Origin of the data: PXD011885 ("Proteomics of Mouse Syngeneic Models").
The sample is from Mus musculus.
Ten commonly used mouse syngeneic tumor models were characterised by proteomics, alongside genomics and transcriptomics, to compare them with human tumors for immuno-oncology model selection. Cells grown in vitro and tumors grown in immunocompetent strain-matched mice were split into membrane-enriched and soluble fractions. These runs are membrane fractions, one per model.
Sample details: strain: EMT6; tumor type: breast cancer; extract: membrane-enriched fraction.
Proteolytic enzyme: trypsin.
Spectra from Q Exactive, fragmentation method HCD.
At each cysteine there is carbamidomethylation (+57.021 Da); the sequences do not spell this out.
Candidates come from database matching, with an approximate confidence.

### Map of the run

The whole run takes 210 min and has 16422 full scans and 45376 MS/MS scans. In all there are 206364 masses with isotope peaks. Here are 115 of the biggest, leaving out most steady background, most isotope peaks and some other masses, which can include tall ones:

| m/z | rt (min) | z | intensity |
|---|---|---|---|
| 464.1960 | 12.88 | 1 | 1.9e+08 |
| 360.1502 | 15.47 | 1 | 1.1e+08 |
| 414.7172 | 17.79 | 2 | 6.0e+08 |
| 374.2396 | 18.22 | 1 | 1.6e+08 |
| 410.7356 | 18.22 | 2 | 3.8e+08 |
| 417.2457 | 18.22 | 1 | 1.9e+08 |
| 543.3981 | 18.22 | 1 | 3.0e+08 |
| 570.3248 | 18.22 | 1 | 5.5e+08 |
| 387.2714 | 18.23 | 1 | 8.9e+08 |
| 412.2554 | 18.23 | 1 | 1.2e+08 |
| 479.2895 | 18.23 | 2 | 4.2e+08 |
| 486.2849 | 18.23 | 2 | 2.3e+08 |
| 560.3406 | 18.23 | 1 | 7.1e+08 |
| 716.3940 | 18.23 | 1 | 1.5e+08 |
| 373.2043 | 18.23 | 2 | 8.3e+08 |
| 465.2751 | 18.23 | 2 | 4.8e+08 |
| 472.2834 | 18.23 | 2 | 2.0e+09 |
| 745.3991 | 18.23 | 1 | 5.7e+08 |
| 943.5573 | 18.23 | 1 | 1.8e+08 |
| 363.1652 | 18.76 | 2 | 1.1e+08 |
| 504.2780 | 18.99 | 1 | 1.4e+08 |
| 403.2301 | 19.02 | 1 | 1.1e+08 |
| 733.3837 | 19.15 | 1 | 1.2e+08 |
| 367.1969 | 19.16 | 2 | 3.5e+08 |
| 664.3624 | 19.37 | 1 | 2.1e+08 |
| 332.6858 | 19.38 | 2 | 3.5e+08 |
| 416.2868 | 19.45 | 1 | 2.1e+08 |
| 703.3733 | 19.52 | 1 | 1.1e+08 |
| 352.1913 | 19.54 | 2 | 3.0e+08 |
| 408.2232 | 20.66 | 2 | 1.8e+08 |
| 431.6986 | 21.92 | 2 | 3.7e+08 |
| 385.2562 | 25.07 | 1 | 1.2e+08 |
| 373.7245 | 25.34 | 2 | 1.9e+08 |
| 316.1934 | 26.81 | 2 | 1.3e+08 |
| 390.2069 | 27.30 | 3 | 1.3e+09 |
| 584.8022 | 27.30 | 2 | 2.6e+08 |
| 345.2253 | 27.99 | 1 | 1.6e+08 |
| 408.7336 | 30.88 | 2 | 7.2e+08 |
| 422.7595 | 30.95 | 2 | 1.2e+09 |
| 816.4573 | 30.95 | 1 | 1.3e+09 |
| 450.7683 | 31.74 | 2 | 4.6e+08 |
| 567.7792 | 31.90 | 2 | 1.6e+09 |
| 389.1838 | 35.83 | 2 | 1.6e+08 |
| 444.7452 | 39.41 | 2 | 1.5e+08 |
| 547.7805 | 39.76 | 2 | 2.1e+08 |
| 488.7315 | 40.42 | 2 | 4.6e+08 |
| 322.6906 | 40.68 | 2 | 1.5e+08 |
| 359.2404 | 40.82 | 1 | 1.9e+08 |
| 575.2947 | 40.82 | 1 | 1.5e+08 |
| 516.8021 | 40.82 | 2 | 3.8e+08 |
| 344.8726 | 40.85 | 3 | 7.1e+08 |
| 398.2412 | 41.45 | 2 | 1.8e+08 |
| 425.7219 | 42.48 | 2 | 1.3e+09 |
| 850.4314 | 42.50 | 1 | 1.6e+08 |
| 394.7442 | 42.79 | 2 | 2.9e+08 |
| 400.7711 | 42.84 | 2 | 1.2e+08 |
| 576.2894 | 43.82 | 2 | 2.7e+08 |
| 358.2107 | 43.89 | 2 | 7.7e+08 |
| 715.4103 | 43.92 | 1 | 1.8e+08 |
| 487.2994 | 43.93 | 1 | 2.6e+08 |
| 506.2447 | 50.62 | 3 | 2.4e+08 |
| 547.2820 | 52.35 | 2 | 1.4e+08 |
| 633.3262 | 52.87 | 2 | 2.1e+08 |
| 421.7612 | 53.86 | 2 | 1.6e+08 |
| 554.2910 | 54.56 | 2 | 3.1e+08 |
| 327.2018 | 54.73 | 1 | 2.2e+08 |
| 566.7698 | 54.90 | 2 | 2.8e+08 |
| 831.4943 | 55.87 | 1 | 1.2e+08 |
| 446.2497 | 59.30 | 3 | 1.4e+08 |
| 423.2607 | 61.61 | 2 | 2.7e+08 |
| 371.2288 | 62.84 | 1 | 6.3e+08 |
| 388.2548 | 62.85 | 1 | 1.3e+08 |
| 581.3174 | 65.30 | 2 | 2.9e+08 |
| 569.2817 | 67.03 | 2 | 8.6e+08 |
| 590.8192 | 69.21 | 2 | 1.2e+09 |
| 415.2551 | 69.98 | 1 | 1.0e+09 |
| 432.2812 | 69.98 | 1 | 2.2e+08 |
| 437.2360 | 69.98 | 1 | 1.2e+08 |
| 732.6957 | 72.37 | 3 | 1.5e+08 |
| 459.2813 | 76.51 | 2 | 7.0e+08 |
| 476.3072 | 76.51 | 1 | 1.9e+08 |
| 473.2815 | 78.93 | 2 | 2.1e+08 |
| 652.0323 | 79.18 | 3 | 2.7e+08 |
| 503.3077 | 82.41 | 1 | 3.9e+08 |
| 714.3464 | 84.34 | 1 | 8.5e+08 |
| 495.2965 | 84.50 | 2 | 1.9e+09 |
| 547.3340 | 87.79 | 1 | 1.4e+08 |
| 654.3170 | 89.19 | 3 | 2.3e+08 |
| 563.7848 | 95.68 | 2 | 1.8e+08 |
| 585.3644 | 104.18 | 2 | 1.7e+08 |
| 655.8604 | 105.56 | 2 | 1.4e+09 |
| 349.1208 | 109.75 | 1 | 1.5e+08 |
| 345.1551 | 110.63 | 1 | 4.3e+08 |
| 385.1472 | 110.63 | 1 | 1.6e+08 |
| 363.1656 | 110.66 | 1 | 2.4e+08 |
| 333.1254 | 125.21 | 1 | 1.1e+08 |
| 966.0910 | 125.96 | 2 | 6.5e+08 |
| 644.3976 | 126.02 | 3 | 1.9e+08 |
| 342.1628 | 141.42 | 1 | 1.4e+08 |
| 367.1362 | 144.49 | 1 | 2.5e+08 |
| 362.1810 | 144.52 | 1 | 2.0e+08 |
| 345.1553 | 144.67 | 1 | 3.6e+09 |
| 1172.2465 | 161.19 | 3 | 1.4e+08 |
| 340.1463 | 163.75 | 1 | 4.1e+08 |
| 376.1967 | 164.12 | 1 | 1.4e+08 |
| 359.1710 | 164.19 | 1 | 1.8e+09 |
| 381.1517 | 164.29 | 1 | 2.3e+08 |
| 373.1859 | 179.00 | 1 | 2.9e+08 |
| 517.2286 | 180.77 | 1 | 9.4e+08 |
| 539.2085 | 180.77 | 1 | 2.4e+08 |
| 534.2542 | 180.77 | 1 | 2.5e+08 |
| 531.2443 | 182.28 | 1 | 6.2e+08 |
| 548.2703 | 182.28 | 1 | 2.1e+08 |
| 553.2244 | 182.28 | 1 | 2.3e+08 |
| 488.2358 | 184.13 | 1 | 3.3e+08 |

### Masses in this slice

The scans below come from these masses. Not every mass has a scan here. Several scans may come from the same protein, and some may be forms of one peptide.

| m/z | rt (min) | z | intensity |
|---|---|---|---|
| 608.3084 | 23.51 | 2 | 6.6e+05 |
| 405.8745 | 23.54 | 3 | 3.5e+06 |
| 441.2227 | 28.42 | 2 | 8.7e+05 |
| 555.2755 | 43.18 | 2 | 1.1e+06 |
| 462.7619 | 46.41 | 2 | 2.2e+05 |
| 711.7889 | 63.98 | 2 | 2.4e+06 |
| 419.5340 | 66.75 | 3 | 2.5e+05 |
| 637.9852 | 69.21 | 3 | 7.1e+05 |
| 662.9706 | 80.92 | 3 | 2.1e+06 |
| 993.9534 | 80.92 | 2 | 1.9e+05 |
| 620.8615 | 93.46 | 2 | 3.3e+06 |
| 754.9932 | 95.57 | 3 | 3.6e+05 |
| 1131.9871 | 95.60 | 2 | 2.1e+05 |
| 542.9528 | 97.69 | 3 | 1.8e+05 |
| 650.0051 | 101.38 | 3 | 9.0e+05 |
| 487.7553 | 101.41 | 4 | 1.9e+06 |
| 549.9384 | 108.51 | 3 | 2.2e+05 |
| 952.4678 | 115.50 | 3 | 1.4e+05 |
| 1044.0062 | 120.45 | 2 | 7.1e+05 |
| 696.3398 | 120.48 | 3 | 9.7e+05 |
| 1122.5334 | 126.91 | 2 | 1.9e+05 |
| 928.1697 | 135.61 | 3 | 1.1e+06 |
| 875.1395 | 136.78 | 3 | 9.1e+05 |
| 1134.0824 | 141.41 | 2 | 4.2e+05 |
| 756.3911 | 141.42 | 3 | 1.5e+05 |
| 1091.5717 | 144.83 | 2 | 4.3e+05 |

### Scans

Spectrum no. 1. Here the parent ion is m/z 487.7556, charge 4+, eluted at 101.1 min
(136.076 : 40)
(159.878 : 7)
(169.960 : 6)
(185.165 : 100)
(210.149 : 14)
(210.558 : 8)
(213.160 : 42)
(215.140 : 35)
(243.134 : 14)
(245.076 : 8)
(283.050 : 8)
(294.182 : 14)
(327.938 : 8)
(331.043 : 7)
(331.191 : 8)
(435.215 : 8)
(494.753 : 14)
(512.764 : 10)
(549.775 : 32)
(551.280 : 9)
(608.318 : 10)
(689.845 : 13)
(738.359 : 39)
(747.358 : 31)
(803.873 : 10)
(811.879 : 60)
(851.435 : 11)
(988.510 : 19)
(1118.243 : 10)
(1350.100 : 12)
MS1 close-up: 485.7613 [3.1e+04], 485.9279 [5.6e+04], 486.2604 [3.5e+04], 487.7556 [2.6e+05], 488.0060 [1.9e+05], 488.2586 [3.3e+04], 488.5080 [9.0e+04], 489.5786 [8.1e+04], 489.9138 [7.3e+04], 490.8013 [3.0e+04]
Marked peaks: {"y2 +FK": 294.182, "y6": 738.359, "y7 +L": 851.435, "y8 +H": 988.510, "y8++": 494.753, "y10++ +VQ": 608.318, "y11++ +Y": 689.845, "y12++ +D": 747.358, "y13++ +E": 811.879, "b2 +IV": 213.160, "y9-H2O++": 549.775, "a2": 185.165, "IE-CO internal": 215.140, "IE internal": 243.134, "ED internal": 245.076, "imm Y": 136.076}
Best candidate: IVIEDYVQHLSGYHFK [very high, 99%]
Source protein: Prostaglandin G/H synthase 2 (Ptgs2, Q05769)

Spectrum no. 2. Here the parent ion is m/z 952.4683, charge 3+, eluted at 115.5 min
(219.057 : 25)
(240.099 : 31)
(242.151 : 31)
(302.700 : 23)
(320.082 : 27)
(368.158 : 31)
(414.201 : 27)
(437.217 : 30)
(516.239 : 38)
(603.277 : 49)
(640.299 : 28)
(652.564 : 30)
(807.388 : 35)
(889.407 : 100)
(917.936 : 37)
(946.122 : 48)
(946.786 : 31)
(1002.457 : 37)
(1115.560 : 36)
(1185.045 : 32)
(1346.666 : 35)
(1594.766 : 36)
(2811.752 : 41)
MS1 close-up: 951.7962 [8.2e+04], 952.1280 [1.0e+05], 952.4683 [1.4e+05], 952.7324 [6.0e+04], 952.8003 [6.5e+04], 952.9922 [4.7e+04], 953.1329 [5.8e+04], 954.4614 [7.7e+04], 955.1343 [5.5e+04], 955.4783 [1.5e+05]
Marked peaks: {"y4": 516.239, "y5 +S": 603.277, "y8 +SQA": 889.407, "y10 +LL": 1115.560, "b2-NH3": 240.099, "b3-NH3": 368.158, "b15-NH3++": 917.936, "parent-NH3+++": 946.122, "QL internal": 242.151}
Best candidate: QQQLQEEFLEHEAQLLSQASPEDR as its M+2 isotope [low, 60%]
Source protein: Mitochondrial ubiquitin ligase activator of NFKB 1 (Mul1, Q8VCM5), if the peptide is right

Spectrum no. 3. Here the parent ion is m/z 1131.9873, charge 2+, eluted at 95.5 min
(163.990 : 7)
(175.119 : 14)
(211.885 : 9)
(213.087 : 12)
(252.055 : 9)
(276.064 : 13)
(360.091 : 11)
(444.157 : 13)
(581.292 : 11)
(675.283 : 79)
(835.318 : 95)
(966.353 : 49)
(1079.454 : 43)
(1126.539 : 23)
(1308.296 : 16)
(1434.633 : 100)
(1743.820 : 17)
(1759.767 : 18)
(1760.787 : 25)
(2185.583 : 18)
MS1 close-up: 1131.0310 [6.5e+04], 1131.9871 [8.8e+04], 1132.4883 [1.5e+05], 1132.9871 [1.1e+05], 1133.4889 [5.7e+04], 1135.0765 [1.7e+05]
Marked peaks: {"y1 +R": 175.119, "y5": 675.283, "y6 +C": 835.318, "y7 +M": 966.353, "y8 +L": 1079.454, "y12": 1434.633, "y15 +PDI": 1759.767, "DP internal": 213.087, "CD internal": 276.064}
Best candidate: EVCDPDIGGQILMCPQCDR [high, 90%]
Source protein: Anoctamin-6 (Ano6, Q6P9J9)

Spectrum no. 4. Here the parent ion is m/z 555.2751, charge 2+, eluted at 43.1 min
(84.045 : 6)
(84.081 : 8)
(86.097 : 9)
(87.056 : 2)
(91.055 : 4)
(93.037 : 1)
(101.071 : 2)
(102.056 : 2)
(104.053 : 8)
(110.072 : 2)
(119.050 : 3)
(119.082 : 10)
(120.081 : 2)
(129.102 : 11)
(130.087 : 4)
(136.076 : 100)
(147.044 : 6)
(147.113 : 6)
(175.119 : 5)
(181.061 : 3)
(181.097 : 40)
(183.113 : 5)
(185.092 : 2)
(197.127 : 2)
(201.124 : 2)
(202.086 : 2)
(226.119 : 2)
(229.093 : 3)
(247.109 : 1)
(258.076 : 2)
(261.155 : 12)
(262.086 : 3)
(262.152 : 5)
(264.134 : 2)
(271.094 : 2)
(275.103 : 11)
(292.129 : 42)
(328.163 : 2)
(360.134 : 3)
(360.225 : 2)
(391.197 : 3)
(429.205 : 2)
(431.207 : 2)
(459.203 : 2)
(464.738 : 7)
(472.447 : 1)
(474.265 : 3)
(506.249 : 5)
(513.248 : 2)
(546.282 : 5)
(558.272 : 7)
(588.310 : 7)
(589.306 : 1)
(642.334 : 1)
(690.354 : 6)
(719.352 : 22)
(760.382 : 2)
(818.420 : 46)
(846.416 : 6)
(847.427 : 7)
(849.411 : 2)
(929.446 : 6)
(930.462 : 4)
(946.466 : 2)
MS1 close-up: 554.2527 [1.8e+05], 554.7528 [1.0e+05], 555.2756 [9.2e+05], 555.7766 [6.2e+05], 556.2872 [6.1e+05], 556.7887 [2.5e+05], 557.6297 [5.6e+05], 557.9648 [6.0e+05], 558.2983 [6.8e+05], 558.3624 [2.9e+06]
Marked peaks: {"y1 +K": 147.113, "y2 +N": 261.155, "y3 +V": 360.225, "y4 +N": 474.265, "y5 +N": 588.310, "y6 +M": 719.352, "y7 +V": 818.420, "b2 +YQ": 292.129, "b3 +V": 391.197, "y1-H2O": 129.102, "y1-NH3": 130.087, "y8-NH3": 929.446, "b2-NH3": 275.103, "a2": 264.134, "NN internal": 229.093, "NNV internal": 328.163, "MNN internal": 360.134, "VMNN internal": 459.203, "imm Q-NH3": 84.045, "imm K-NH3": 84.081, "imm N": 87.056, "imm Q": 101.071, "imm M": 104.053, "imm Y": 136.076}
Best candidate: YQVMNNVNK [very high, 99%]
Source protein: Anoctamin-6 (Ano6, Q6P9J9)

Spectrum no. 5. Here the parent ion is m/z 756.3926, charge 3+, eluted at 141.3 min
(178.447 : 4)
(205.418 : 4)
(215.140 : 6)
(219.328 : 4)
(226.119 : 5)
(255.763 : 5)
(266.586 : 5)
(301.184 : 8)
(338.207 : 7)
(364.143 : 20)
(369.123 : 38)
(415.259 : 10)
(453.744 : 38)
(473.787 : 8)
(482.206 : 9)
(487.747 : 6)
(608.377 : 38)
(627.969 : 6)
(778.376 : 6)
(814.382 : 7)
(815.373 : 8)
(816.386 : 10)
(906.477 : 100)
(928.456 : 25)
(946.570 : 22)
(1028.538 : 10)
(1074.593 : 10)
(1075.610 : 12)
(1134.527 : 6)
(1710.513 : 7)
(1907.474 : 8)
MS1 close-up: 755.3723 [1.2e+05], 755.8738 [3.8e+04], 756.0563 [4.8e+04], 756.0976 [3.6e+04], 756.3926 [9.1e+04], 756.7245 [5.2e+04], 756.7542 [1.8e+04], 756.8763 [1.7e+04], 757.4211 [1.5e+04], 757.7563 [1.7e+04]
Marked peaks: {"y7": 778.376, "y8 +K": 906.477, "y8++": 453.744, "b3 +EFS": 364.143}
Best candidate: EFSRSSLFFLFKESGVCVK [low, 60%]
Source protein: Armadillo repeat-containing X-linked protein 1 (Armcx1, Q9CX83), if the peptide is right

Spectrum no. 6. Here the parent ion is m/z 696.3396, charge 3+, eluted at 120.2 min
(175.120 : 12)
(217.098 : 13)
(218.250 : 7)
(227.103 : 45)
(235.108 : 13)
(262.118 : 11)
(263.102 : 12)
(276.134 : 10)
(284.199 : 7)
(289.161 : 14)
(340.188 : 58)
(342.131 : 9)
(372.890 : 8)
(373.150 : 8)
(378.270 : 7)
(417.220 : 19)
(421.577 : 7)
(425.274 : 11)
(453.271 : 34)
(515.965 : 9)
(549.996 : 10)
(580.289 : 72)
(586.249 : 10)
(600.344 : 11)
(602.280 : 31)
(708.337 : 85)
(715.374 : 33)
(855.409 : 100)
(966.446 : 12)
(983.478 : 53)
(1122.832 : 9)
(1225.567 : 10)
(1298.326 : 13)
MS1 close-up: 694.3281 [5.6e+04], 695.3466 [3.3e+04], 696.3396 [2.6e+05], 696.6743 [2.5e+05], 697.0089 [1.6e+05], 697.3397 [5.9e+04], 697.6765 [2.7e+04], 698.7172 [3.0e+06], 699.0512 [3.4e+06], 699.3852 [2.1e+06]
Marked peaks: {"y1 +R": 175.120, "y2 +N": 289.161, "y3 +Q": 417.220, "y4 +Y": 580.289, "y5 +Q": 708.337, "y6 +F": 855.409, "y7 +Q": 983.478, "y9 +NQ": 1225.567, "b2 +FD": 263.102, "b5 +PEL": 602.280, "y7-NH3": 966.446, "a2": 235.108, "PE internal": 227.103, "FN internal": 262.118, "QF internal": 276.134, "PEL internal": 340.188, "DPE internal": 342.131, "PELL internal": 453.271}
Best candidate: FDPELLFNQQFQYQNR [very high, 99%]
Source protein: Prostaglandin G/H synthase 2 (Ptgs2, Q05769)

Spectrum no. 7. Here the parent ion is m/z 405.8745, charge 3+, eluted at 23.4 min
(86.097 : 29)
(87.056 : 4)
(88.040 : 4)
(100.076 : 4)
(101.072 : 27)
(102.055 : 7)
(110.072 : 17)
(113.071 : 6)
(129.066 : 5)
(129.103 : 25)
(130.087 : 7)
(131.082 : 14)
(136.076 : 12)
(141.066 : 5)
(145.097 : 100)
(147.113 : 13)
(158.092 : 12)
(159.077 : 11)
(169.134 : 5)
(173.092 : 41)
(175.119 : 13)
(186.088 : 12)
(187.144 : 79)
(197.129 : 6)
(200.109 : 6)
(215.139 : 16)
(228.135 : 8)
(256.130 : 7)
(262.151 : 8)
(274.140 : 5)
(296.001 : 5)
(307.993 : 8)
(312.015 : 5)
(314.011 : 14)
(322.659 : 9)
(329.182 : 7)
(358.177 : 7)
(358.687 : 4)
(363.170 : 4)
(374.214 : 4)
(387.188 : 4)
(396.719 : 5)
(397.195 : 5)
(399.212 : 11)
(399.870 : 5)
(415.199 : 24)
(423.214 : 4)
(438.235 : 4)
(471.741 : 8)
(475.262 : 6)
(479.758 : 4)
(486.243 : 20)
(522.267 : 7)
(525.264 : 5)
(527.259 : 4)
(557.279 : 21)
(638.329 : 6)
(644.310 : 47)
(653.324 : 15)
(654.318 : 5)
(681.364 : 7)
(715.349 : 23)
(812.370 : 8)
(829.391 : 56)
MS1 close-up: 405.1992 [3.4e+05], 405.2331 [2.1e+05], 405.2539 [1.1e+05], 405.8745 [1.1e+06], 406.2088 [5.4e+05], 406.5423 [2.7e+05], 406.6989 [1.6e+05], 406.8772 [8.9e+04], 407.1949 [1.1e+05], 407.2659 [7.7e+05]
Marked peaks: {"y1 +R": 175.119, "y2 +S": 262.151, "y3 +H": 399.212, "y3++": 200.109, "y4 +S": 486.243, "y5 +A": 557.279, "y6 +S": 644.310, "y6++": 322.659, "y7 +A": 715.349, "y7++": 358.177, "y8 +N": 829.391, "y8++": 415.199, "y9++ +I": 471.741, "y10++ +T": 522.267, "b2 +TA": 173.092, "b3 +T": 274.140, "y1-NH3": 158.092, "y8-NH3": 812.370, "b3-H2O": 256.130, "a2": 145.097, "parent-H2O+++": 399.870, "AS-CO internal": 131.082, "AS-H2O internal": 141.066, "AS internal": 159.077, "NA internal": 186.088, "TI-CO internal": 187.144, "TI-H2O internal": 197.129, "TI internal": 215.139, "IN internal": 228.135, "TIN internal": 329.182, "imm L/I": 86.097, "imm N": 87.056, "imm H": 110.072}
Best candidate: TATINASASHSR [very high, 99%]
Source protein: Prostaglandin G/H synthase 2 (Ptgs2, Q05769)

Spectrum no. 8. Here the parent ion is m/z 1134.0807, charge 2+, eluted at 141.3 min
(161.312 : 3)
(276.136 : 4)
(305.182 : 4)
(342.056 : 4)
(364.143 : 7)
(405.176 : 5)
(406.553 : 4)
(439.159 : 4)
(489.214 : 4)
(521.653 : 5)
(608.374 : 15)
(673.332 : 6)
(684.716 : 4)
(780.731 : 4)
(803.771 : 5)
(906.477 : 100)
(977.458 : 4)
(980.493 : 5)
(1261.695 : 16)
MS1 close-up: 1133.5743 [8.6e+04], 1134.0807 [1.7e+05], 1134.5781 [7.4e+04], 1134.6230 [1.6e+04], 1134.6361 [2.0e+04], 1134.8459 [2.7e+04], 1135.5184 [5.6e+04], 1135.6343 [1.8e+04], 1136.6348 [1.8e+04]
Marked peaks: {"y8": 906.477, "b3 +EFS": 364.143}
Best candidate: EFSRSSLFFLFKESGVCVK [low, 60%]
Source protein: Armadillo repeat-containing X-linked protein 1 (Armcx1, Q9CX83), if the peptide is right

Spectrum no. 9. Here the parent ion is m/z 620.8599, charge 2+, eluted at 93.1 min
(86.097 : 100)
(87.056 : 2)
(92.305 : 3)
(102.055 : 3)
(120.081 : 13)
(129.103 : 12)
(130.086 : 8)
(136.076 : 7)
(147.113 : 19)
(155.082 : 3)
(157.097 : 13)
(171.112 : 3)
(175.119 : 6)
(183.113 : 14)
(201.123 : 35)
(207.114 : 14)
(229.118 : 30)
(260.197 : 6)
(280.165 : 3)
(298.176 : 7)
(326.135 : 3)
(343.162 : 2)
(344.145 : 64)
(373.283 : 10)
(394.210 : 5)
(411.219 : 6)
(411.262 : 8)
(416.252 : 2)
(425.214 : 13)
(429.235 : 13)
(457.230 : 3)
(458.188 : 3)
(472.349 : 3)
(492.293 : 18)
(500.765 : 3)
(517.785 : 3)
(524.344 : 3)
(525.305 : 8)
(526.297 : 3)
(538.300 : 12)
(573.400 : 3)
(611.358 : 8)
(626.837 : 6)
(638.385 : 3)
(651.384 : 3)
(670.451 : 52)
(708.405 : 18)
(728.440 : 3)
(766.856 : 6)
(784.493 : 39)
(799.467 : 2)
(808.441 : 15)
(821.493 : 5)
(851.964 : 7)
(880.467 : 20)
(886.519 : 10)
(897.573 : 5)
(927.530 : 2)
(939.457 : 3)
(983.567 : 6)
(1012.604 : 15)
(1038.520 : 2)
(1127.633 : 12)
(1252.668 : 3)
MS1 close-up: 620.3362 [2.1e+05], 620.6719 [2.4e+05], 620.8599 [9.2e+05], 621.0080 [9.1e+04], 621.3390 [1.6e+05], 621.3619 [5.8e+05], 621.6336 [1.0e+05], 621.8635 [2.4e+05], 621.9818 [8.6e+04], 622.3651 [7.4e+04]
Marked peaks: {"y1 +K": 147.113, "y2 +I": 260.197, "y3 +L": 373.283, "y4 +V": 472.349, "y5 +T": 573.400, "y6 +P": 670.451, "y7 +N": 784.493, "y8 +I": 897.573, "y9 +D": 1012.604, "y10 +D": 1127.633, "b2 +LD": 229.118, "b3 +D": 344.145, "b4 +I": 457.230, "y1-H2O": 129.103, "y1-NH3": 130.086, "b3-H2O": 326.135, "a2": 201.123, "a4": 429.235, "PTV-H2O internal": 280.165, "PTV internal": 298.176, "DIN internal": 343.162, "PTVL internal": 411.262, "DDIN internal": 458.188, "PTVLI internal": 524.344, "imm L/I": 86.097, "imm N": 87.056}
Best candidate: LDDINPTVLIK [very high, 99%]
Source protein: Prostaglandin G/H synthase 2 (Ptgs2, Q05769)

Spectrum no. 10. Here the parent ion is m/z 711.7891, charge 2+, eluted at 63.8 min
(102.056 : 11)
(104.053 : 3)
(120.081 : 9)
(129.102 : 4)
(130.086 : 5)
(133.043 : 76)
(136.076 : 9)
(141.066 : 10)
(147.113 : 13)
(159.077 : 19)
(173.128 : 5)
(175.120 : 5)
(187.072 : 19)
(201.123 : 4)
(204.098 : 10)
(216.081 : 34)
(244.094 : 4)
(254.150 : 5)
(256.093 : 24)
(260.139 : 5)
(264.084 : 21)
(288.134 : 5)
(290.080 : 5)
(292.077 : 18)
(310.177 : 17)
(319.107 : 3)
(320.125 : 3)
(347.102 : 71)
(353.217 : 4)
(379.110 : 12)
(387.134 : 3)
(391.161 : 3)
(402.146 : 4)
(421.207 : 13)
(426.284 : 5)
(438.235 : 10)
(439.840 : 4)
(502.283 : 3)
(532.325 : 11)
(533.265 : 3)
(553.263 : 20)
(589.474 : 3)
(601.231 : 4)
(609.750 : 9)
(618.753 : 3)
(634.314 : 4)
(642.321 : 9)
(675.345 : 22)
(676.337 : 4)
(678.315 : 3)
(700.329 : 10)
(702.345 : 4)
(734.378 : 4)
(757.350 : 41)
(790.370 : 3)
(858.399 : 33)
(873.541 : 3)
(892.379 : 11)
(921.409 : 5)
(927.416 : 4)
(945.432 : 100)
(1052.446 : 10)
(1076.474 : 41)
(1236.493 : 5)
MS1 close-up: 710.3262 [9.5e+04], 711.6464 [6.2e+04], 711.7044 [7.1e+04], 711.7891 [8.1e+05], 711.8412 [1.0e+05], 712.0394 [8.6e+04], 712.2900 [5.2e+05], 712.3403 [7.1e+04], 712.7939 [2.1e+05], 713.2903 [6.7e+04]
Marked peaks: {"y1 +K": 147.113, "y2 +Y": 310.177, "y3 +Q": 438.235, "y4 +D": 553.263, "y5 +F": 700.329, "y6 +G": 757.350, "y7 +T": 858.399, "y8 +S": 945.432, "y9 +M": 1076.474, "y10 +C": 1236.493, "y10++": 618.753, "b2 +GE": 187.072, "b3 +C": 347.102, "y1-H2O": 129.102, "y1-NH3": 130.086, "y3-NH3": 421.207, "y8-H2O": 927.416, "y10-H2O++": 609.750, "a2": 159.077, "a3": 319.107, "DQ internal": 244.094, "CM-CO internal": 264.084, "EC internal": 290.080, "CM internal": 292.077, "MST internal": 320.125, "CMS internal": 379.110, "FDQ internal": 391.161, "imm E": 102.056, "imm M": 104.053, "imm F": 120.081, "imm C(cam)": 133.043, "imm Y": 136.076}
Best candidate: GECMSTGFDQYK [very high, 99%]
Source protein: Prostaglandin G/H synthase 2 (Ptgs2, Q05769)

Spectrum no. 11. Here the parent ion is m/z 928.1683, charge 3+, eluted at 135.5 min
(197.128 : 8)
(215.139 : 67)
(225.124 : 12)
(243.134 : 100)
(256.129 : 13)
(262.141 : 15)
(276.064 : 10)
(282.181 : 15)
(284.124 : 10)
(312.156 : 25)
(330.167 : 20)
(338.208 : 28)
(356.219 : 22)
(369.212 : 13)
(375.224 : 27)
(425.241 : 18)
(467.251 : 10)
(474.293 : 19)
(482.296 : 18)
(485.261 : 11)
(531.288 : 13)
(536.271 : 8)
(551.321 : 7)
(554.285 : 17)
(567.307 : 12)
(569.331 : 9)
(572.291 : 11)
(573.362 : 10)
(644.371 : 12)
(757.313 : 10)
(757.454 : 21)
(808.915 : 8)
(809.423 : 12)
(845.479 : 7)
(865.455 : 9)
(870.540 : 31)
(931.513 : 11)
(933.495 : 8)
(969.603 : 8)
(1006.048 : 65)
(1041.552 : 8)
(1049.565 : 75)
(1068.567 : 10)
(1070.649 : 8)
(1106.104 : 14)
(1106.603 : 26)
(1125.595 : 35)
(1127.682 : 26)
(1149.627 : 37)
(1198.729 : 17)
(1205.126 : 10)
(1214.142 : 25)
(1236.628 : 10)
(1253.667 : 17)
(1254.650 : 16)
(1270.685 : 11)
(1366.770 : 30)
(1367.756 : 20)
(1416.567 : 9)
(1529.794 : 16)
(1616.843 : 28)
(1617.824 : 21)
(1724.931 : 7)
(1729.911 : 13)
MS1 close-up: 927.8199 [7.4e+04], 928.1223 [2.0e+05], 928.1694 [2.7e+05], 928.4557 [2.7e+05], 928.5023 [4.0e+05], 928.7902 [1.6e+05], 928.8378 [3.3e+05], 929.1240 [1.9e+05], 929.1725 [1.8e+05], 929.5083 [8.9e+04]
Marked peaks: {"y2 +DK": 262.141, "y3 +L": 375.224, "y4 +V": 474.293, "y5 +V": 573.362, "y8 +TQE": 931.513, "y9 +H": 1068.567, "y10 +G": 1125.595, "y13 +YLQ": 1529.794, "y14 +S": 1616.843, "y14++": 808.915, "y15 +L": 1729.911, "y15++": 865.455, "y18++ +PAL": 1006.048, "y19++ +S": 1049.565, "y20++ +I": 1106.104, "y21++ +S": 1149.627, "y22++ +E": 1214.142, "y23++ +L": 1270.685, "b2 +EL": 243.134, "b3 +L": 356.219, "b4 +E": 485.261, "b5 +S": 572.291, "y11-NH3": 1236.628, "y22-H2O++": 1205.126, "b2-H2O": 225.124, "b3-H2O": 338.208, "b4-H2O": 467.251, "b5-H2O": 554.285, "a2": 215.139, "SPA internal": 256.129, "PAL internal": 282.181, "LES-H2O internal": 312.156, "LES internal": 330.167, "ISPA internal": 369.212, "PALLS internal": 482.296, "y14++ iso1": 809.423, "y20++ iso1": 1106.603}
Best candidate: ELLESISPALLSYLQGHTQEVVLDK [very high, 99%]
Source protein: Pumilio homolog 3 (Pum3, Q8BKS9)
Apparently also in the isolation window: DCVGPEVENACANPAAGTVILLENLR, 3+, precursor 928.12. Ions: b2 276.064, y4 531.288, y5 644.371, y6 757.454, y7 870.540, y10 1127.682

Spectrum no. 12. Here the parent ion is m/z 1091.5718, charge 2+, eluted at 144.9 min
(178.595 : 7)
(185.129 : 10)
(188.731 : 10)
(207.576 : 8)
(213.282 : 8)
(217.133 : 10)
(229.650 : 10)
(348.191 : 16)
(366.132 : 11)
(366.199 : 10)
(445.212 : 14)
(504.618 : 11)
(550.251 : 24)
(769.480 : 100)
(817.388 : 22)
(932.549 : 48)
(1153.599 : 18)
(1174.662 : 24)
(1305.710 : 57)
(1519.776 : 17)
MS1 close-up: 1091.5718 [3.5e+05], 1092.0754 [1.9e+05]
Marked peaks: {"y7": 769.480, "y8 +Y": 932.549, "y10 +EL": 1174.662, "y11 +M": 1305.710, "b2 +AL": 185.129, "b3 +Y": 348.191, "b5 +SD": 550.251}
Best candidate: ALYSDIDVMELYPALLVEK [high, 90%]
Source protein: Prostaglandin G/H synthase 2 (Ptgs2, Q05769)

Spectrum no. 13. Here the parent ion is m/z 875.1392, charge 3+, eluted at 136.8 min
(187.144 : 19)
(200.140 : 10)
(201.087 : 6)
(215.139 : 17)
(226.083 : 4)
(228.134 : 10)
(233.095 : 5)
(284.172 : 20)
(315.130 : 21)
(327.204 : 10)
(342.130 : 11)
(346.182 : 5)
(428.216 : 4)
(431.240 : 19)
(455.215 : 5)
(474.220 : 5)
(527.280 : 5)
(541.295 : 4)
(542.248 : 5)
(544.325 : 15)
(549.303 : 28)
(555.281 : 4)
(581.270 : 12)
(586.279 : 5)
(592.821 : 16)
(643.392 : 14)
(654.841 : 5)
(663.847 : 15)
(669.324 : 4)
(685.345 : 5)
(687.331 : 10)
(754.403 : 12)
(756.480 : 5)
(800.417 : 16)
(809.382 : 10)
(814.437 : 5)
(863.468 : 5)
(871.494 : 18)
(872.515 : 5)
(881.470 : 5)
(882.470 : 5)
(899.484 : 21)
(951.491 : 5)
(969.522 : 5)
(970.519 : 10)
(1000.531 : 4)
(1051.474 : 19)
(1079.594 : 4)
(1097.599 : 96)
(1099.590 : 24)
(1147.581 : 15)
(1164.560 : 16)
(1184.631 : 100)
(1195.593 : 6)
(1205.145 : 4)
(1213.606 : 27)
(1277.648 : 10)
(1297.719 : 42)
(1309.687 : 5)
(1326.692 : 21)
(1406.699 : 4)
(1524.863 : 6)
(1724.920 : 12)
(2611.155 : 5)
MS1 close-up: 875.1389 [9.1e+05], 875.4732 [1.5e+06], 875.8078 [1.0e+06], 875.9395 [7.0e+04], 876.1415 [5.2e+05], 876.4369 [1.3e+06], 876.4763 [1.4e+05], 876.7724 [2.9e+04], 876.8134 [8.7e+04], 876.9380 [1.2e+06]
Marked peaks: {"y2 +HK": 284.172, "y3 +F": 431.240, "y4 +L": 544.325, "y5 +V": 643.392, "y6 +I": 756.480, "y9 +PED": 1097.599, "y9++": 549.303, "y10 +S": 1184.631, "y10++": 592.821, "y11 +L": 1297.719, "y15": 1724.920, "y22++": 1205.145, "b2 +LT": 215.139, "b5 +GSD": 474.220, "b7 +VN": 687.331, "b8 +L": 800.417, "b9 +V": 899.484, "b10 +A": 970.519, "b12 +EN": 1213.606, "b13 +L": 1326.692, "y9-H2O": 1079.594, "b6-H2O": 555.281, "b7-H2O": 669.324, "b9-H2O": 881.470, "b12-H2O": 1195.593, "a2": 187.144, "a9": 871.494, "NL-CO internal": 200.140, "AE internal": 201.087, "NL internal": 228.134, "AEN internal": 315.130, "VNL internal": 327.204, "PED internal": 342.130, "AENL internal": 428.216, "PEDI internal": 455.215, "b9-H2O iso1": 882.470}
Best candidate: LTGSDVNLVAENLLSPEDIVLFHK [very high, 99%]
Source protein: Low-density lipoprotein receptor (Ldlr, P35951)

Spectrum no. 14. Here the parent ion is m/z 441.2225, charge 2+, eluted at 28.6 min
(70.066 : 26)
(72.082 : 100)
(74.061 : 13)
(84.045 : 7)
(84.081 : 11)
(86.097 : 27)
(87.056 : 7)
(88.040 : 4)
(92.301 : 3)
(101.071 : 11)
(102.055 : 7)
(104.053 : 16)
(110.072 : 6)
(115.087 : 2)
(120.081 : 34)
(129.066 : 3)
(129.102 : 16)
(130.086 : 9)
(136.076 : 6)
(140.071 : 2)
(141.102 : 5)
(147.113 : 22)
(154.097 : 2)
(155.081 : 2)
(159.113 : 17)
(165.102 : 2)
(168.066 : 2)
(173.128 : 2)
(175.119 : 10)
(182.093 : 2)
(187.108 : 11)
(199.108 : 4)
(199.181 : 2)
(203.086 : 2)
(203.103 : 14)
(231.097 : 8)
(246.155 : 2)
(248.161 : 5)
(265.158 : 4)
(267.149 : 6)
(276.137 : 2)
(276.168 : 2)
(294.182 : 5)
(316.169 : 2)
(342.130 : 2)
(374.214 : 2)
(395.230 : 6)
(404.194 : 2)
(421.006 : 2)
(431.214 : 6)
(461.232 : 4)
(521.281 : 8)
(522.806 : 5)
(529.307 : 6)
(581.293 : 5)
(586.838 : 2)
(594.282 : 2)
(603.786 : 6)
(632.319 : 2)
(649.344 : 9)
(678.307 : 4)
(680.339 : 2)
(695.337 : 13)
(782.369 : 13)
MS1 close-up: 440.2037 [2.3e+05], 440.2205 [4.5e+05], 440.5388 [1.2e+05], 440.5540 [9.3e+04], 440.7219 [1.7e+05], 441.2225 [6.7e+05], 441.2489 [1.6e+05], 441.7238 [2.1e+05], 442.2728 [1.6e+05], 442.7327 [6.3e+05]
Marked peaks: {"y1 +K": 147.113, "y2 +T": 248.161, "y3 +F": 395.230, "y5 +GE": 581.293, "y6 +N": 695.337, "y7 +S": 782.369, "b2 +VS": 187.108, "y1-H2O": 129.102, "y1-NH3": 130.086, "y6-NH3": 678.307, "a2": 159.113, "imm V": 72.082, "imm T": 74.061, "imm E-H2O": 84.045, "imm K-NH3": 84.081, "imm N": 87.056, "imm E": 102.055, "imm F": 120.081}
Best candidate: VSNGEFTK [very high, 99%]
Source protein: Sterol-C5-desaturase (Fungal ERG3, delta-5-desaturase) homolog (S. cerevisae) (Sc5d, Q8R1S3)

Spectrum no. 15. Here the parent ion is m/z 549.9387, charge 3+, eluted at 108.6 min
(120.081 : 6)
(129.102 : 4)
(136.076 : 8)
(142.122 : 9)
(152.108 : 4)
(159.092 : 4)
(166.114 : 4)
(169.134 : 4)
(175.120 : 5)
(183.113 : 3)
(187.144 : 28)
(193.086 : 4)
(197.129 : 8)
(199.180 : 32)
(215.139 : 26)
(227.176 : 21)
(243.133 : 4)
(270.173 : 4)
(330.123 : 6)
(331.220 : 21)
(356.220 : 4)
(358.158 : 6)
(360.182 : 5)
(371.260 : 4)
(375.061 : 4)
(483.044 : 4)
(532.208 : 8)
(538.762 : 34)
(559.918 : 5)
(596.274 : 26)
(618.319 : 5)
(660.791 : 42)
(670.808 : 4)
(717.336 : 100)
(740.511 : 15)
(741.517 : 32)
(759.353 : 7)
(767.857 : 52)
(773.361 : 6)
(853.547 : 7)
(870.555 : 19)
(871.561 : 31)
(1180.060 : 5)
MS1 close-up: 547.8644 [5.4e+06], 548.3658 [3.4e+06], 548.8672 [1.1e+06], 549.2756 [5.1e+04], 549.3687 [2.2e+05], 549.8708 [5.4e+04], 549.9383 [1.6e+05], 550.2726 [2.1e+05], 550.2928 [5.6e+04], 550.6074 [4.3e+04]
Marked peaks: {"y1 +R": 175.120, "y2 +R": 331.220, "y2++": 166.114, "y8++": 538.762, "y12++": 767.857, "b2 +LL": 227.176, "b3 +E": 356.220, "y12-NH3++": 759.353, "a2": 199.180}
Best candidate: LLEESNMELEERR [very high, 99%]
Source protein: Kinesin-like protein KIF3A (Kif3a, P28741)

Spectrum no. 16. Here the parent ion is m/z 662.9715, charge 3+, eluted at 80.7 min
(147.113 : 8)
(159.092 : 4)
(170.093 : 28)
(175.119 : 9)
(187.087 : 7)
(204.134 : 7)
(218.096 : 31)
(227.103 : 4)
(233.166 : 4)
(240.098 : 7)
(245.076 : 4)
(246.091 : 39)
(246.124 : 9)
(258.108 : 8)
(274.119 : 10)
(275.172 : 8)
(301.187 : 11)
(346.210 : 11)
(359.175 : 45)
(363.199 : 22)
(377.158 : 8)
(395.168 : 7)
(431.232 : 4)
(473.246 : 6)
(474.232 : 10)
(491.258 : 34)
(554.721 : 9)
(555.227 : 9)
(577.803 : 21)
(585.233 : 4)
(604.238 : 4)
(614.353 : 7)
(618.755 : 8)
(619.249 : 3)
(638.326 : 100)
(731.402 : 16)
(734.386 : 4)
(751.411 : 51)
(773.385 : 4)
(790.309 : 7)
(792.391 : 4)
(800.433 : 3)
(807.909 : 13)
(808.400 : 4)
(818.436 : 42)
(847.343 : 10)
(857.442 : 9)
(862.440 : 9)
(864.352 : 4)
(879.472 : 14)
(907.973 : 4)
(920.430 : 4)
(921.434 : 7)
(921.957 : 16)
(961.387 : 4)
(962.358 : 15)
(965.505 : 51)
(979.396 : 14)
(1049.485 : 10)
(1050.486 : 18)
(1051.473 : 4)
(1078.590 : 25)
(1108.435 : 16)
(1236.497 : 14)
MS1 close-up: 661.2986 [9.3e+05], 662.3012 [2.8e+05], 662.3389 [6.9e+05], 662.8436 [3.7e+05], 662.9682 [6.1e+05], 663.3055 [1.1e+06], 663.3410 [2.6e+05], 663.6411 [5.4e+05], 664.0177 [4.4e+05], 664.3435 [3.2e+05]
Marked peaks: {"y1 +R": 175.119, "y3 +TS": 363.199, "y4 +Q": 491.258, "y5 +F": 638.326, "y6 +L": 751.411, "y7 +Q": 879.472, "b2 +QE": 258.108, "b3 +H": 395.168, "b8": 979.396, "b9 +E": 1108.435, "b9++": 554.721, "b10 +Q": 1236.497, "b10++": 618.755, "y4-H2O": 473.246, "y4-NH3": 474.232, "y6-NH3": 734.386, "y7-NH3": 862.440, "y7-H2O++": 431.232, "b2-H2O": 240.098, "b3-H2O": 377.158, "b5-NH3": 604.238, "b6-NH3": 790.309, "b7-NH3": 847.343, "b8-H2O": 961.387, "b8-NH3": 962.358, "PE internal": 227.103, "DE internal": 245.076, "PEWGD internal": 585.233, "imm W": 159.092, "b9++ iso1": 555.227}
Best candidate: QEHPEWGDEQLFQTSR [very high, 99%]
Source protein: Prostaglandin G/H synthase 2 (Ptgs2, Q05769)
Apparently also in the isolation window: NMLFSGTNIAAGK, 2+, precursor 662.34. Ions: y1 147.113, y2 204.134, b2 246.091, y3 275.172, y4 346.210, b3 359.175, y8 731.402, y9 818.436, y10 965.505, y11 1078.590

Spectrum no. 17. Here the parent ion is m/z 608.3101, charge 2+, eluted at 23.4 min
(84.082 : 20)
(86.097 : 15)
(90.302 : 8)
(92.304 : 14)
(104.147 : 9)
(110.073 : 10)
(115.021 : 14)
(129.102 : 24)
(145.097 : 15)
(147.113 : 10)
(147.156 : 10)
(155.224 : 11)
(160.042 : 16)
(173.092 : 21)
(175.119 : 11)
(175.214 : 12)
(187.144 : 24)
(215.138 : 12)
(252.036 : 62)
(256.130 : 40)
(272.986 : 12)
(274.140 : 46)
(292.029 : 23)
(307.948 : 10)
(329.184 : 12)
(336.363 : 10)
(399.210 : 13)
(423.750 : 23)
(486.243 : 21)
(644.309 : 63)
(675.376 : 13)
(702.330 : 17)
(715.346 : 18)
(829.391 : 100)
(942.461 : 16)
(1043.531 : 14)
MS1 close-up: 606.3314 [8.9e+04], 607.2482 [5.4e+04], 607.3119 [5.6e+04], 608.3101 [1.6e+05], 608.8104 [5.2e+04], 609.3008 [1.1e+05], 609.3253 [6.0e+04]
The same neutral mass as scan 7, in a different charge state and at about the same time. Shared peaks include that scan's b2, b3, y1, y3, y4, y6, y7 and y8.
Marked peaks: {"y1 +R": 175.119, "y3 +HS": 399.210, "y4 +S": 486.243, "y6 +SA": 644.309, "y7 +A": 715.346, "y8 +N": 829.391, "y10 +TI": 1043.531, "b2 +TA": 173.092, "b3 +T": 274.140, "b3-H2O": 256.130, "a2": 145.097, "TI-CO internal": 187.144, "TI internal": 215.138, "TIN internal": 329.184, "imm L/I": 86.097, "imm H": 110.073}
Best candidate: TATINASASHSR [very high, 99%]
Source protein: Prostaglandin G/H synthase 2 (Ptgs2, Q05769)

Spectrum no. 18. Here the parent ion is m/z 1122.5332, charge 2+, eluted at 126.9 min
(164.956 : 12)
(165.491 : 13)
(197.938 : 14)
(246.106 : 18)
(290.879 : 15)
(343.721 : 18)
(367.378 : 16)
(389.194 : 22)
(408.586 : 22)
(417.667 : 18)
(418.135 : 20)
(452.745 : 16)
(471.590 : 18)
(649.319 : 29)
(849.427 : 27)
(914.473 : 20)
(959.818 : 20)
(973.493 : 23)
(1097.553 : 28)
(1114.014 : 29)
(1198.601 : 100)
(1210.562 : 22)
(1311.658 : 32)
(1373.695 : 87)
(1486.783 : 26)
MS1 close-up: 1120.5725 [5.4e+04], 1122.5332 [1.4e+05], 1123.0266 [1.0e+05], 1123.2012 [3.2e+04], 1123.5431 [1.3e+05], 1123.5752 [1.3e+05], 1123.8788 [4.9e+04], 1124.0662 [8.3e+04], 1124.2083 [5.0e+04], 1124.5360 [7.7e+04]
Marked peaks: {"y5": 649.319, "y7 +SI": 849.427, "y9 +TF": 1097.553, "y10 +T": 1198.601, "b3 +SAS": 246.106, "parent-NH3++": 1114.014}
Best candidate: SASLDNGGCALTTFSILEEMK [high, 90%]
Source protein: Sterol O-acyltransferase 1 (Soat1, Q61263)

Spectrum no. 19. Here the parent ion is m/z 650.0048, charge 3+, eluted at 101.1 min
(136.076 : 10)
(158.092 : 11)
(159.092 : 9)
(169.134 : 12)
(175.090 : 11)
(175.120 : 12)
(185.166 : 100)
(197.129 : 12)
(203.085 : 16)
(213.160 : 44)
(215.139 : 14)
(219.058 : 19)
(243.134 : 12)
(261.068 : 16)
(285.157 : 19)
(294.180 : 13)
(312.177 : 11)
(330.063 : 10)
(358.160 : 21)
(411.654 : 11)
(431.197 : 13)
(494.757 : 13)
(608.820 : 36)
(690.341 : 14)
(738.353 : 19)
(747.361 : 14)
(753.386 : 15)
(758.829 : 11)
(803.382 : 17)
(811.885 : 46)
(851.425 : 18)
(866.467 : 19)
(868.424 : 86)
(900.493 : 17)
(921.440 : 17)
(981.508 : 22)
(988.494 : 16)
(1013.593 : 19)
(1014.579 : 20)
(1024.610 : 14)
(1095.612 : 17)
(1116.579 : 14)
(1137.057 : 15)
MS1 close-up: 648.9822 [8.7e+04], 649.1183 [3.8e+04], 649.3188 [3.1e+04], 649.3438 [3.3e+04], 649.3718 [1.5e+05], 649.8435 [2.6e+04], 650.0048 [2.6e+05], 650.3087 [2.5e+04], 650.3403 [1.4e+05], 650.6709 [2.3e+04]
The same neutral mass as scan 1, at another charge and at about the same time. Recurring here: that scan's b2, y2, y6, y7, y8, y8++, y12++ and y13++.
Marked peaks: {"y2 +FK": 294.180, "y6": 738.353, "y7 +L": 851.425, "y8 +H": 988.494, "y8++": 494.757, "y9 +Q": 1116.579, "y12++ +DYV": 747.361, "y13++ +E": 811.885, "y14++ +I": 868.424, "b2 +IV": 213.160, "y13-NH3++": 803.382, "a2": 185.166, "IE-CO internal": 215.139, "IE internal": 243.134, "IED internal": 358.160, "imm Y": 136.076}
Best candidate: IVIEDYVQHLSGYHFK [very high, 99%]
Source protein: Prostaglandin G/H synthase 2 (Ptgs2, Q05769)

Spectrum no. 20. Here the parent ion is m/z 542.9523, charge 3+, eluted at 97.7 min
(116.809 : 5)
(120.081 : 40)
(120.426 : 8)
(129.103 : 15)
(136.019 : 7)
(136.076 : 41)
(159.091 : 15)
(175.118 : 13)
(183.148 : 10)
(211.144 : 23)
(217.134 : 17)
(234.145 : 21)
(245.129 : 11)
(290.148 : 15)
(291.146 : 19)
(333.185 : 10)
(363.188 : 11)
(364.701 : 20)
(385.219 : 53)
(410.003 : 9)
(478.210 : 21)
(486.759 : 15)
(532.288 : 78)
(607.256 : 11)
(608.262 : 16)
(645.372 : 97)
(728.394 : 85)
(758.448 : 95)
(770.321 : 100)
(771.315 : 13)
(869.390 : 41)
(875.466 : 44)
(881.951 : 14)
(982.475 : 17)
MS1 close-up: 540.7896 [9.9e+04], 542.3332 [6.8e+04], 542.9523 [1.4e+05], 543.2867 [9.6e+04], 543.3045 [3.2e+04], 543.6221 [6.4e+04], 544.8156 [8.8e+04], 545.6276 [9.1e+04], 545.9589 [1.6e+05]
Marked peaks: {"y2 +SK": 234.145, "y3 +E": 363.188, "y4 +D": 478.210, "y5 +E": 607.256, "y6 +Y": 770.321, "y7 +V": 869.390, "y8 +L": 982.475, "b3 +RID": 385.219, "b4 +F": 532.288, "b5 +I": 645.372, "y1-H2O": 129.103, "imm F": 120.081, "imm Y": 136.076}
Best candidate: RIDFILVYEDESK [very high, 99%]
Source protein: Anoctamin-6 (Ano6, Q6P9J9)

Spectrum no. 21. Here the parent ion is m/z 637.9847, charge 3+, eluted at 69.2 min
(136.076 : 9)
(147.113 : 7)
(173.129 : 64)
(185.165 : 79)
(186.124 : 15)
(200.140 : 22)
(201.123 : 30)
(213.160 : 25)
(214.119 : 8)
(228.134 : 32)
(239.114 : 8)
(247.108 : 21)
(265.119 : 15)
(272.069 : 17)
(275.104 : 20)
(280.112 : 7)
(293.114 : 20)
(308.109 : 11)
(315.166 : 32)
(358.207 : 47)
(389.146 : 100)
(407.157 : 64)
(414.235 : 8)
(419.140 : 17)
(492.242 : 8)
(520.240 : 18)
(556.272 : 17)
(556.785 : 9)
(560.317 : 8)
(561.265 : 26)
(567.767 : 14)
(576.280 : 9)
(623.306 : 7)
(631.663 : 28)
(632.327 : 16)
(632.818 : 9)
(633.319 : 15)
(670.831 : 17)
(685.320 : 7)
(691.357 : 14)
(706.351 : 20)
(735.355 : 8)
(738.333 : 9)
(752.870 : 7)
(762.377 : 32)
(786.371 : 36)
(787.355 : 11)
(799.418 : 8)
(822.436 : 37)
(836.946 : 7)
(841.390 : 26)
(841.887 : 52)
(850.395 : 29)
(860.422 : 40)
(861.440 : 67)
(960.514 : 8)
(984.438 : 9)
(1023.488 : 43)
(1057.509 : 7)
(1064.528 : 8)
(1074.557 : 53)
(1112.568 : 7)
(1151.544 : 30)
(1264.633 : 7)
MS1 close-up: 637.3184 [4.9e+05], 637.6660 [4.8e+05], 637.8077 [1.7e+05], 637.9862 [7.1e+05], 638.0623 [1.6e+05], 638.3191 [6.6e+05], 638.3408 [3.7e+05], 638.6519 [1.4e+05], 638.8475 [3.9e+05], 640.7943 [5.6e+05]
Marked peaks: {"y1 +K": 147.113, "y4 +EQR": 560.317, "y7 +GNE": 860.422, "y8 +Y": 1023.488, "y9 +Q": 1151.544, "y9++": 576.280, "y10 +I": 1264.633, "y10++": 632.818, "y11++ +F": 706.351, "y12++ +C": 786.371, "y13++ +Q": 850.395, "b2 +VI": 213.160, "y9-NH3++": 567.767, "y13-H2O++": 841.390, "y13-NH3++": 841.887, "a2": 185.165, "imm Y": 136.076}
Best candidate: VIQCFIQYGNEEQRK [very high, 99%]
Source protein: Pumilio homolog 3 (Pum3, Q8BKS9)

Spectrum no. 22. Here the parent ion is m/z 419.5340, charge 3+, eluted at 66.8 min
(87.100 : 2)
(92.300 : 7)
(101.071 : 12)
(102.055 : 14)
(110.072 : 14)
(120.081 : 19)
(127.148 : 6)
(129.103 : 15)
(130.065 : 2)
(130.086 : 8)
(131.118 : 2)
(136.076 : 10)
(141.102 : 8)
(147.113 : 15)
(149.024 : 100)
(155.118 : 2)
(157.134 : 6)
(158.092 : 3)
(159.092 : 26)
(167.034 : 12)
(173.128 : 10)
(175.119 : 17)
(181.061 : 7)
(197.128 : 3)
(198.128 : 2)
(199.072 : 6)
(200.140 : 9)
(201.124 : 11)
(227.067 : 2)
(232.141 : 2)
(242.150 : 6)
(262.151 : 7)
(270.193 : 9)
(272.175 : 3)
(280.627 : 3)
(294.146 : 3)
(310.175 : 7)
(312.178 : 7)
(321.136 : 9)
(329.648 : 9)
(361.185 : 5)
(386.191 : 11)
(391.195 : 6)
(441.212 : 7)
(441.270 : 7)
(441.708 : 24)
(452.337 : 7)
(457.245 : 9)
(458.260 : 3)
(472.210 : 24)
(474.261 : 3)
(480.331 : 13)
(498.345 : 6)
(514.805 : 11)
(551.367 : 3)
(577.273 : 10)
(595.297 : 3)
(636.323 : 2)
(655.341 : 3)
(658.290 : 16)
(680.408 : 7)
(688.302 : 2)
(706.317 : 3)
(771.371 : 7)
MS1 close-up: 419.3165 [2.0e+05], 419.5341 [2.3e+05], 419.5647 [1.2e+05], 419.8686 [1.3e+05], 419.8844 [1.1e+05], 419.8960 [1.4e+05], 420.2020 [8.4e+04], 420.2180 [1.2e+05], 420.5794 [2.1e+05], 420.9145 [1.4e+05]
Marked peaks: {"y1 +R": 175.119, "y2 +H": 312.178, "y3 +C": 472.210, "y4 +W": 658.290, "y4++": 329.648, "y5 +L": 771.371, "y5++": 386.191, "y1-NH3": 158.092, "y4-NH3++": 321.136, "y6-NH3++": 441.708, "b2-H2O": 227.067, "a1": 102.055, "imm Q": 101.071, "imm H": 110.072, "imm W": 159.092}
Best candidate: EDLQLWCHR [very high, 99%]
Source protein: Lysocardiolipin acyltransferase 1 (Lclat1, Q3UN02)

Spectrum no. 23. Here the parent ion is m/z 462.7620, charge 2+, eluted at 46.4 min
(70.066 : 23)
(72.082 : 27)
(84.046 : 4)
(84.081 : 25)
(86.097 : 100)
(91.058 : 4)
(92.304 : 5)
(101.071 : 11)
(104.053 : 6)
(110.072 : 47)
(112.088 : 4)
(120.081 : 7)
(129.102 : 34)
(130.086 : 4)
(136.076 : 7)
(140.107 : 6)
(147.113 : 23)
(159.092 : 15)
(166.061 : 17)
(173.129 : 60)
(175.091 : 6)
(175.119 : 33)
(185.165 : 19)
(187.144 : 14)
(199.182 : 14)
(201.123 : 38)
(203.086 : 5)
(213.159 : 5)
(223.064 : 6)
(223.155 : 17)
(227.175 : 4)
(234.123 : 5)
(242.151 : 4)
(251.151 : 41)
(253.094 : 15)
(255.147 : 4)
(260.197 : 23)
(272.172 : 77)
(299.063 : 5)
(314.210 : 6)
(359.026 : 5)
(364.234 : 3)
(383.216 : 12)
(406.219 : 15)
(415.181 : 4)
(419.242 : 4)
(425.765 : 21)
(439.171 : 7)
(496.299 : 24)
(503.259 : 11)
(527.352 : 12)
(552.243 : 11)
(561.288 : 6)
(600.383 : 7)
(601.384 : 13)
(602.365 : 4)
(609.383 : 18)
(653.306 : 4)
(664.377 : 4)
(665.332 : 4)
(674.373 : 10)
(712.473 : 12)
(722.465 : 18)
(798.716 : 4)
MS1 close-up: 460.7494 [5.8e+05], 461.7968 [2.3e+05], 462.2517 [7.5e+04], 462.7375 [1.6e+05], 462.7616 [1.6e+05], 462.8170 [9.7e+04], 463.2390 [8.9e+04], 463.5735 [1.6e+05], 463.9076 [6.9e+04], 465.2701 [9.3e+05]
Marked peaks: {"y1 +K": 147.113, "y2 +L": 260.197, "y5 +GED": 561.288, "y6 +L": 674.373, "y7++ +H": 406.219, "b2 +IH": 251.151, "b3 +L": 364.234, "b6 +GED": 665.332, "y1-H2O": 129.102, "y1-NH3": 130.086, "a2": 223.155, "LGED internal": 415.181, "imm E-H2O": 84.046, "imm K-NH3": 84.081, "imm L/I": 86.097, "imm H": 110.072}
Best candidate: IHLGEDLK [high, 95%]
Source protein: Mitochondrial ubiquitin ligase activator of NFKB 1 (Mul1, Q8VCM5)

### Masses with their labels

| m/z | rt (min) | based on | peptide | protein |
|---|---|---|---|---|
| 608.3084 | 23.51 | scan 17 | TATINASASHSR | Ptgs2 |
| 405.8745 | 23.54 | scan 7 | TATINASASHSR | Ptgs2 |
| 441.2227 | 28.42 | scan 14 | VSNGEFTK | Sc5d |
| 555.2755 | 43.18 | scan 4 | YQVMNNVNK | Ano6 |
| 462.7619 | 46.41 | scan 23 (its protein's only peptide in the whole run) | IHLGEDLK | Mul1 (rests on one peptide) |
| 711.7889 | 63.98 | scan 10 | GECMSTGFDQYK | Ptgs2 |
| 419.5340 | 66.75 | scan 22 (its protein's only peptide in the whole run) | EDLQLWCHR | Lclat1 (rests on one peptide) |
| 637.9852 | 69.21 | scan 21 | VIQCFIQYGNEEQRK | Pum3 |
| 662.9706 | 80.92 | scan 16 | QEHPEWGDEQLFQTSR | Ptgs2 |
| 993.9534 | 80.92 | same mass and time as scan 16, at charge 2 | QEHPEWGDEQLFQTSR | Ptgs2 |
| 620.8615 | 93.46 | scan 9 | LDDINPTVLIK | Ptgs2 |
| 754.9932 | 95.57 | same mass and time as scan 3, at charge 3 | EVCDPDIGGQILMCPQCDR | Ano6 |
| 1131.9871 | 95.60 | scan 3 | EVCDPDIGGQILMCPQCDR | Ano6 |
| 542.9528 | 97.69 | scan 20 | RIDFILVYEDESK | Ano6 |
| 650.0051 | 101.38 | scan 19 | IVIEDYVQHLSGYHFK | Ptgs2 |
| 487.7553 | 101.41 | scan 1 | IVIEDYVQHLSGYHFK | Ptgs2 |
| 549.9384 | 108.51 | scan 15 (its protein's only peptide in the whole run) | LLEESNMELEERR | Kif3a (rests on one peptide) |
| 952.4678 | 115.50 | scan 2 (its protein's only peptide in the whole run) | QQQLQEEFLEHEAQLLSQASPEDR as its M+2 isotope (uncertain) | Mul1, if the peptide is right (rests on one peptide) |
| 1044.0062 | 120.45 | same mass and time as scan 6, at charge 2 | FDPELLFNQQFQYQNR | Ptgs2 |
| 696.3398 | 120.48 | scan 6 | FDPELLFNQQFQYQNR | Ptgs2 |
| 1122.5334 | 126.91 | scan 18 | SASLDNGGCALTTFSILEEMK | Soat1 |
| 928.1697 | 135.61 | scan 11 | ELLESISPALLSYLQGHTQEVVLDK | Pum3 |
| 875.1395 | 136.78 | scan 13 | LTGSDVNLVAENLLSPEDIVLFHK | Ldlr |
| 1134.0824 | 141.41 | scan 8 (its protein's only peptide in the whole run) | EFSRSSLFFLFKESGVCVK (uncertain) | Armcx1, if the peptide is right (rests on one peptide) |
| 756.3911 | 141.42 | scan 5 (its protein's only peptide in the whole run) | EFSRSSLFFLFKESGVCVK (uncertain) | Armcx1, if the peptide is right (rests on one peptide) |
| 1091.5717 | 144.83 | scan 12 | ALYSDIDVMELYPALLVEK | Ptgs2 |

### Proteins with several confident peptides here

- Scans 1, 6, 7, 9, 10, 12, 16, 17 and 19: 7 peptides of Prostaglandin G/H synthase 2 (Ptgs2, Q05769). These scans cover residues 30-41, 304-319, 329-344, 347-362, 479-497 and 576-598 of its 604 residues.
- Scans 3, 4 and 20: 3 peptides of Anoctamin-6 (Ano6, Q6P9J9). These scans cover residues 70-82, 222-230 and 336-354 of its 911 residues.
- Scans 11 and 21: 2 peptides of Pumilio homolog 3 (Pum3, Q8BKS9). These scans cover residues 181-195 and 480-504 of its 647 residues.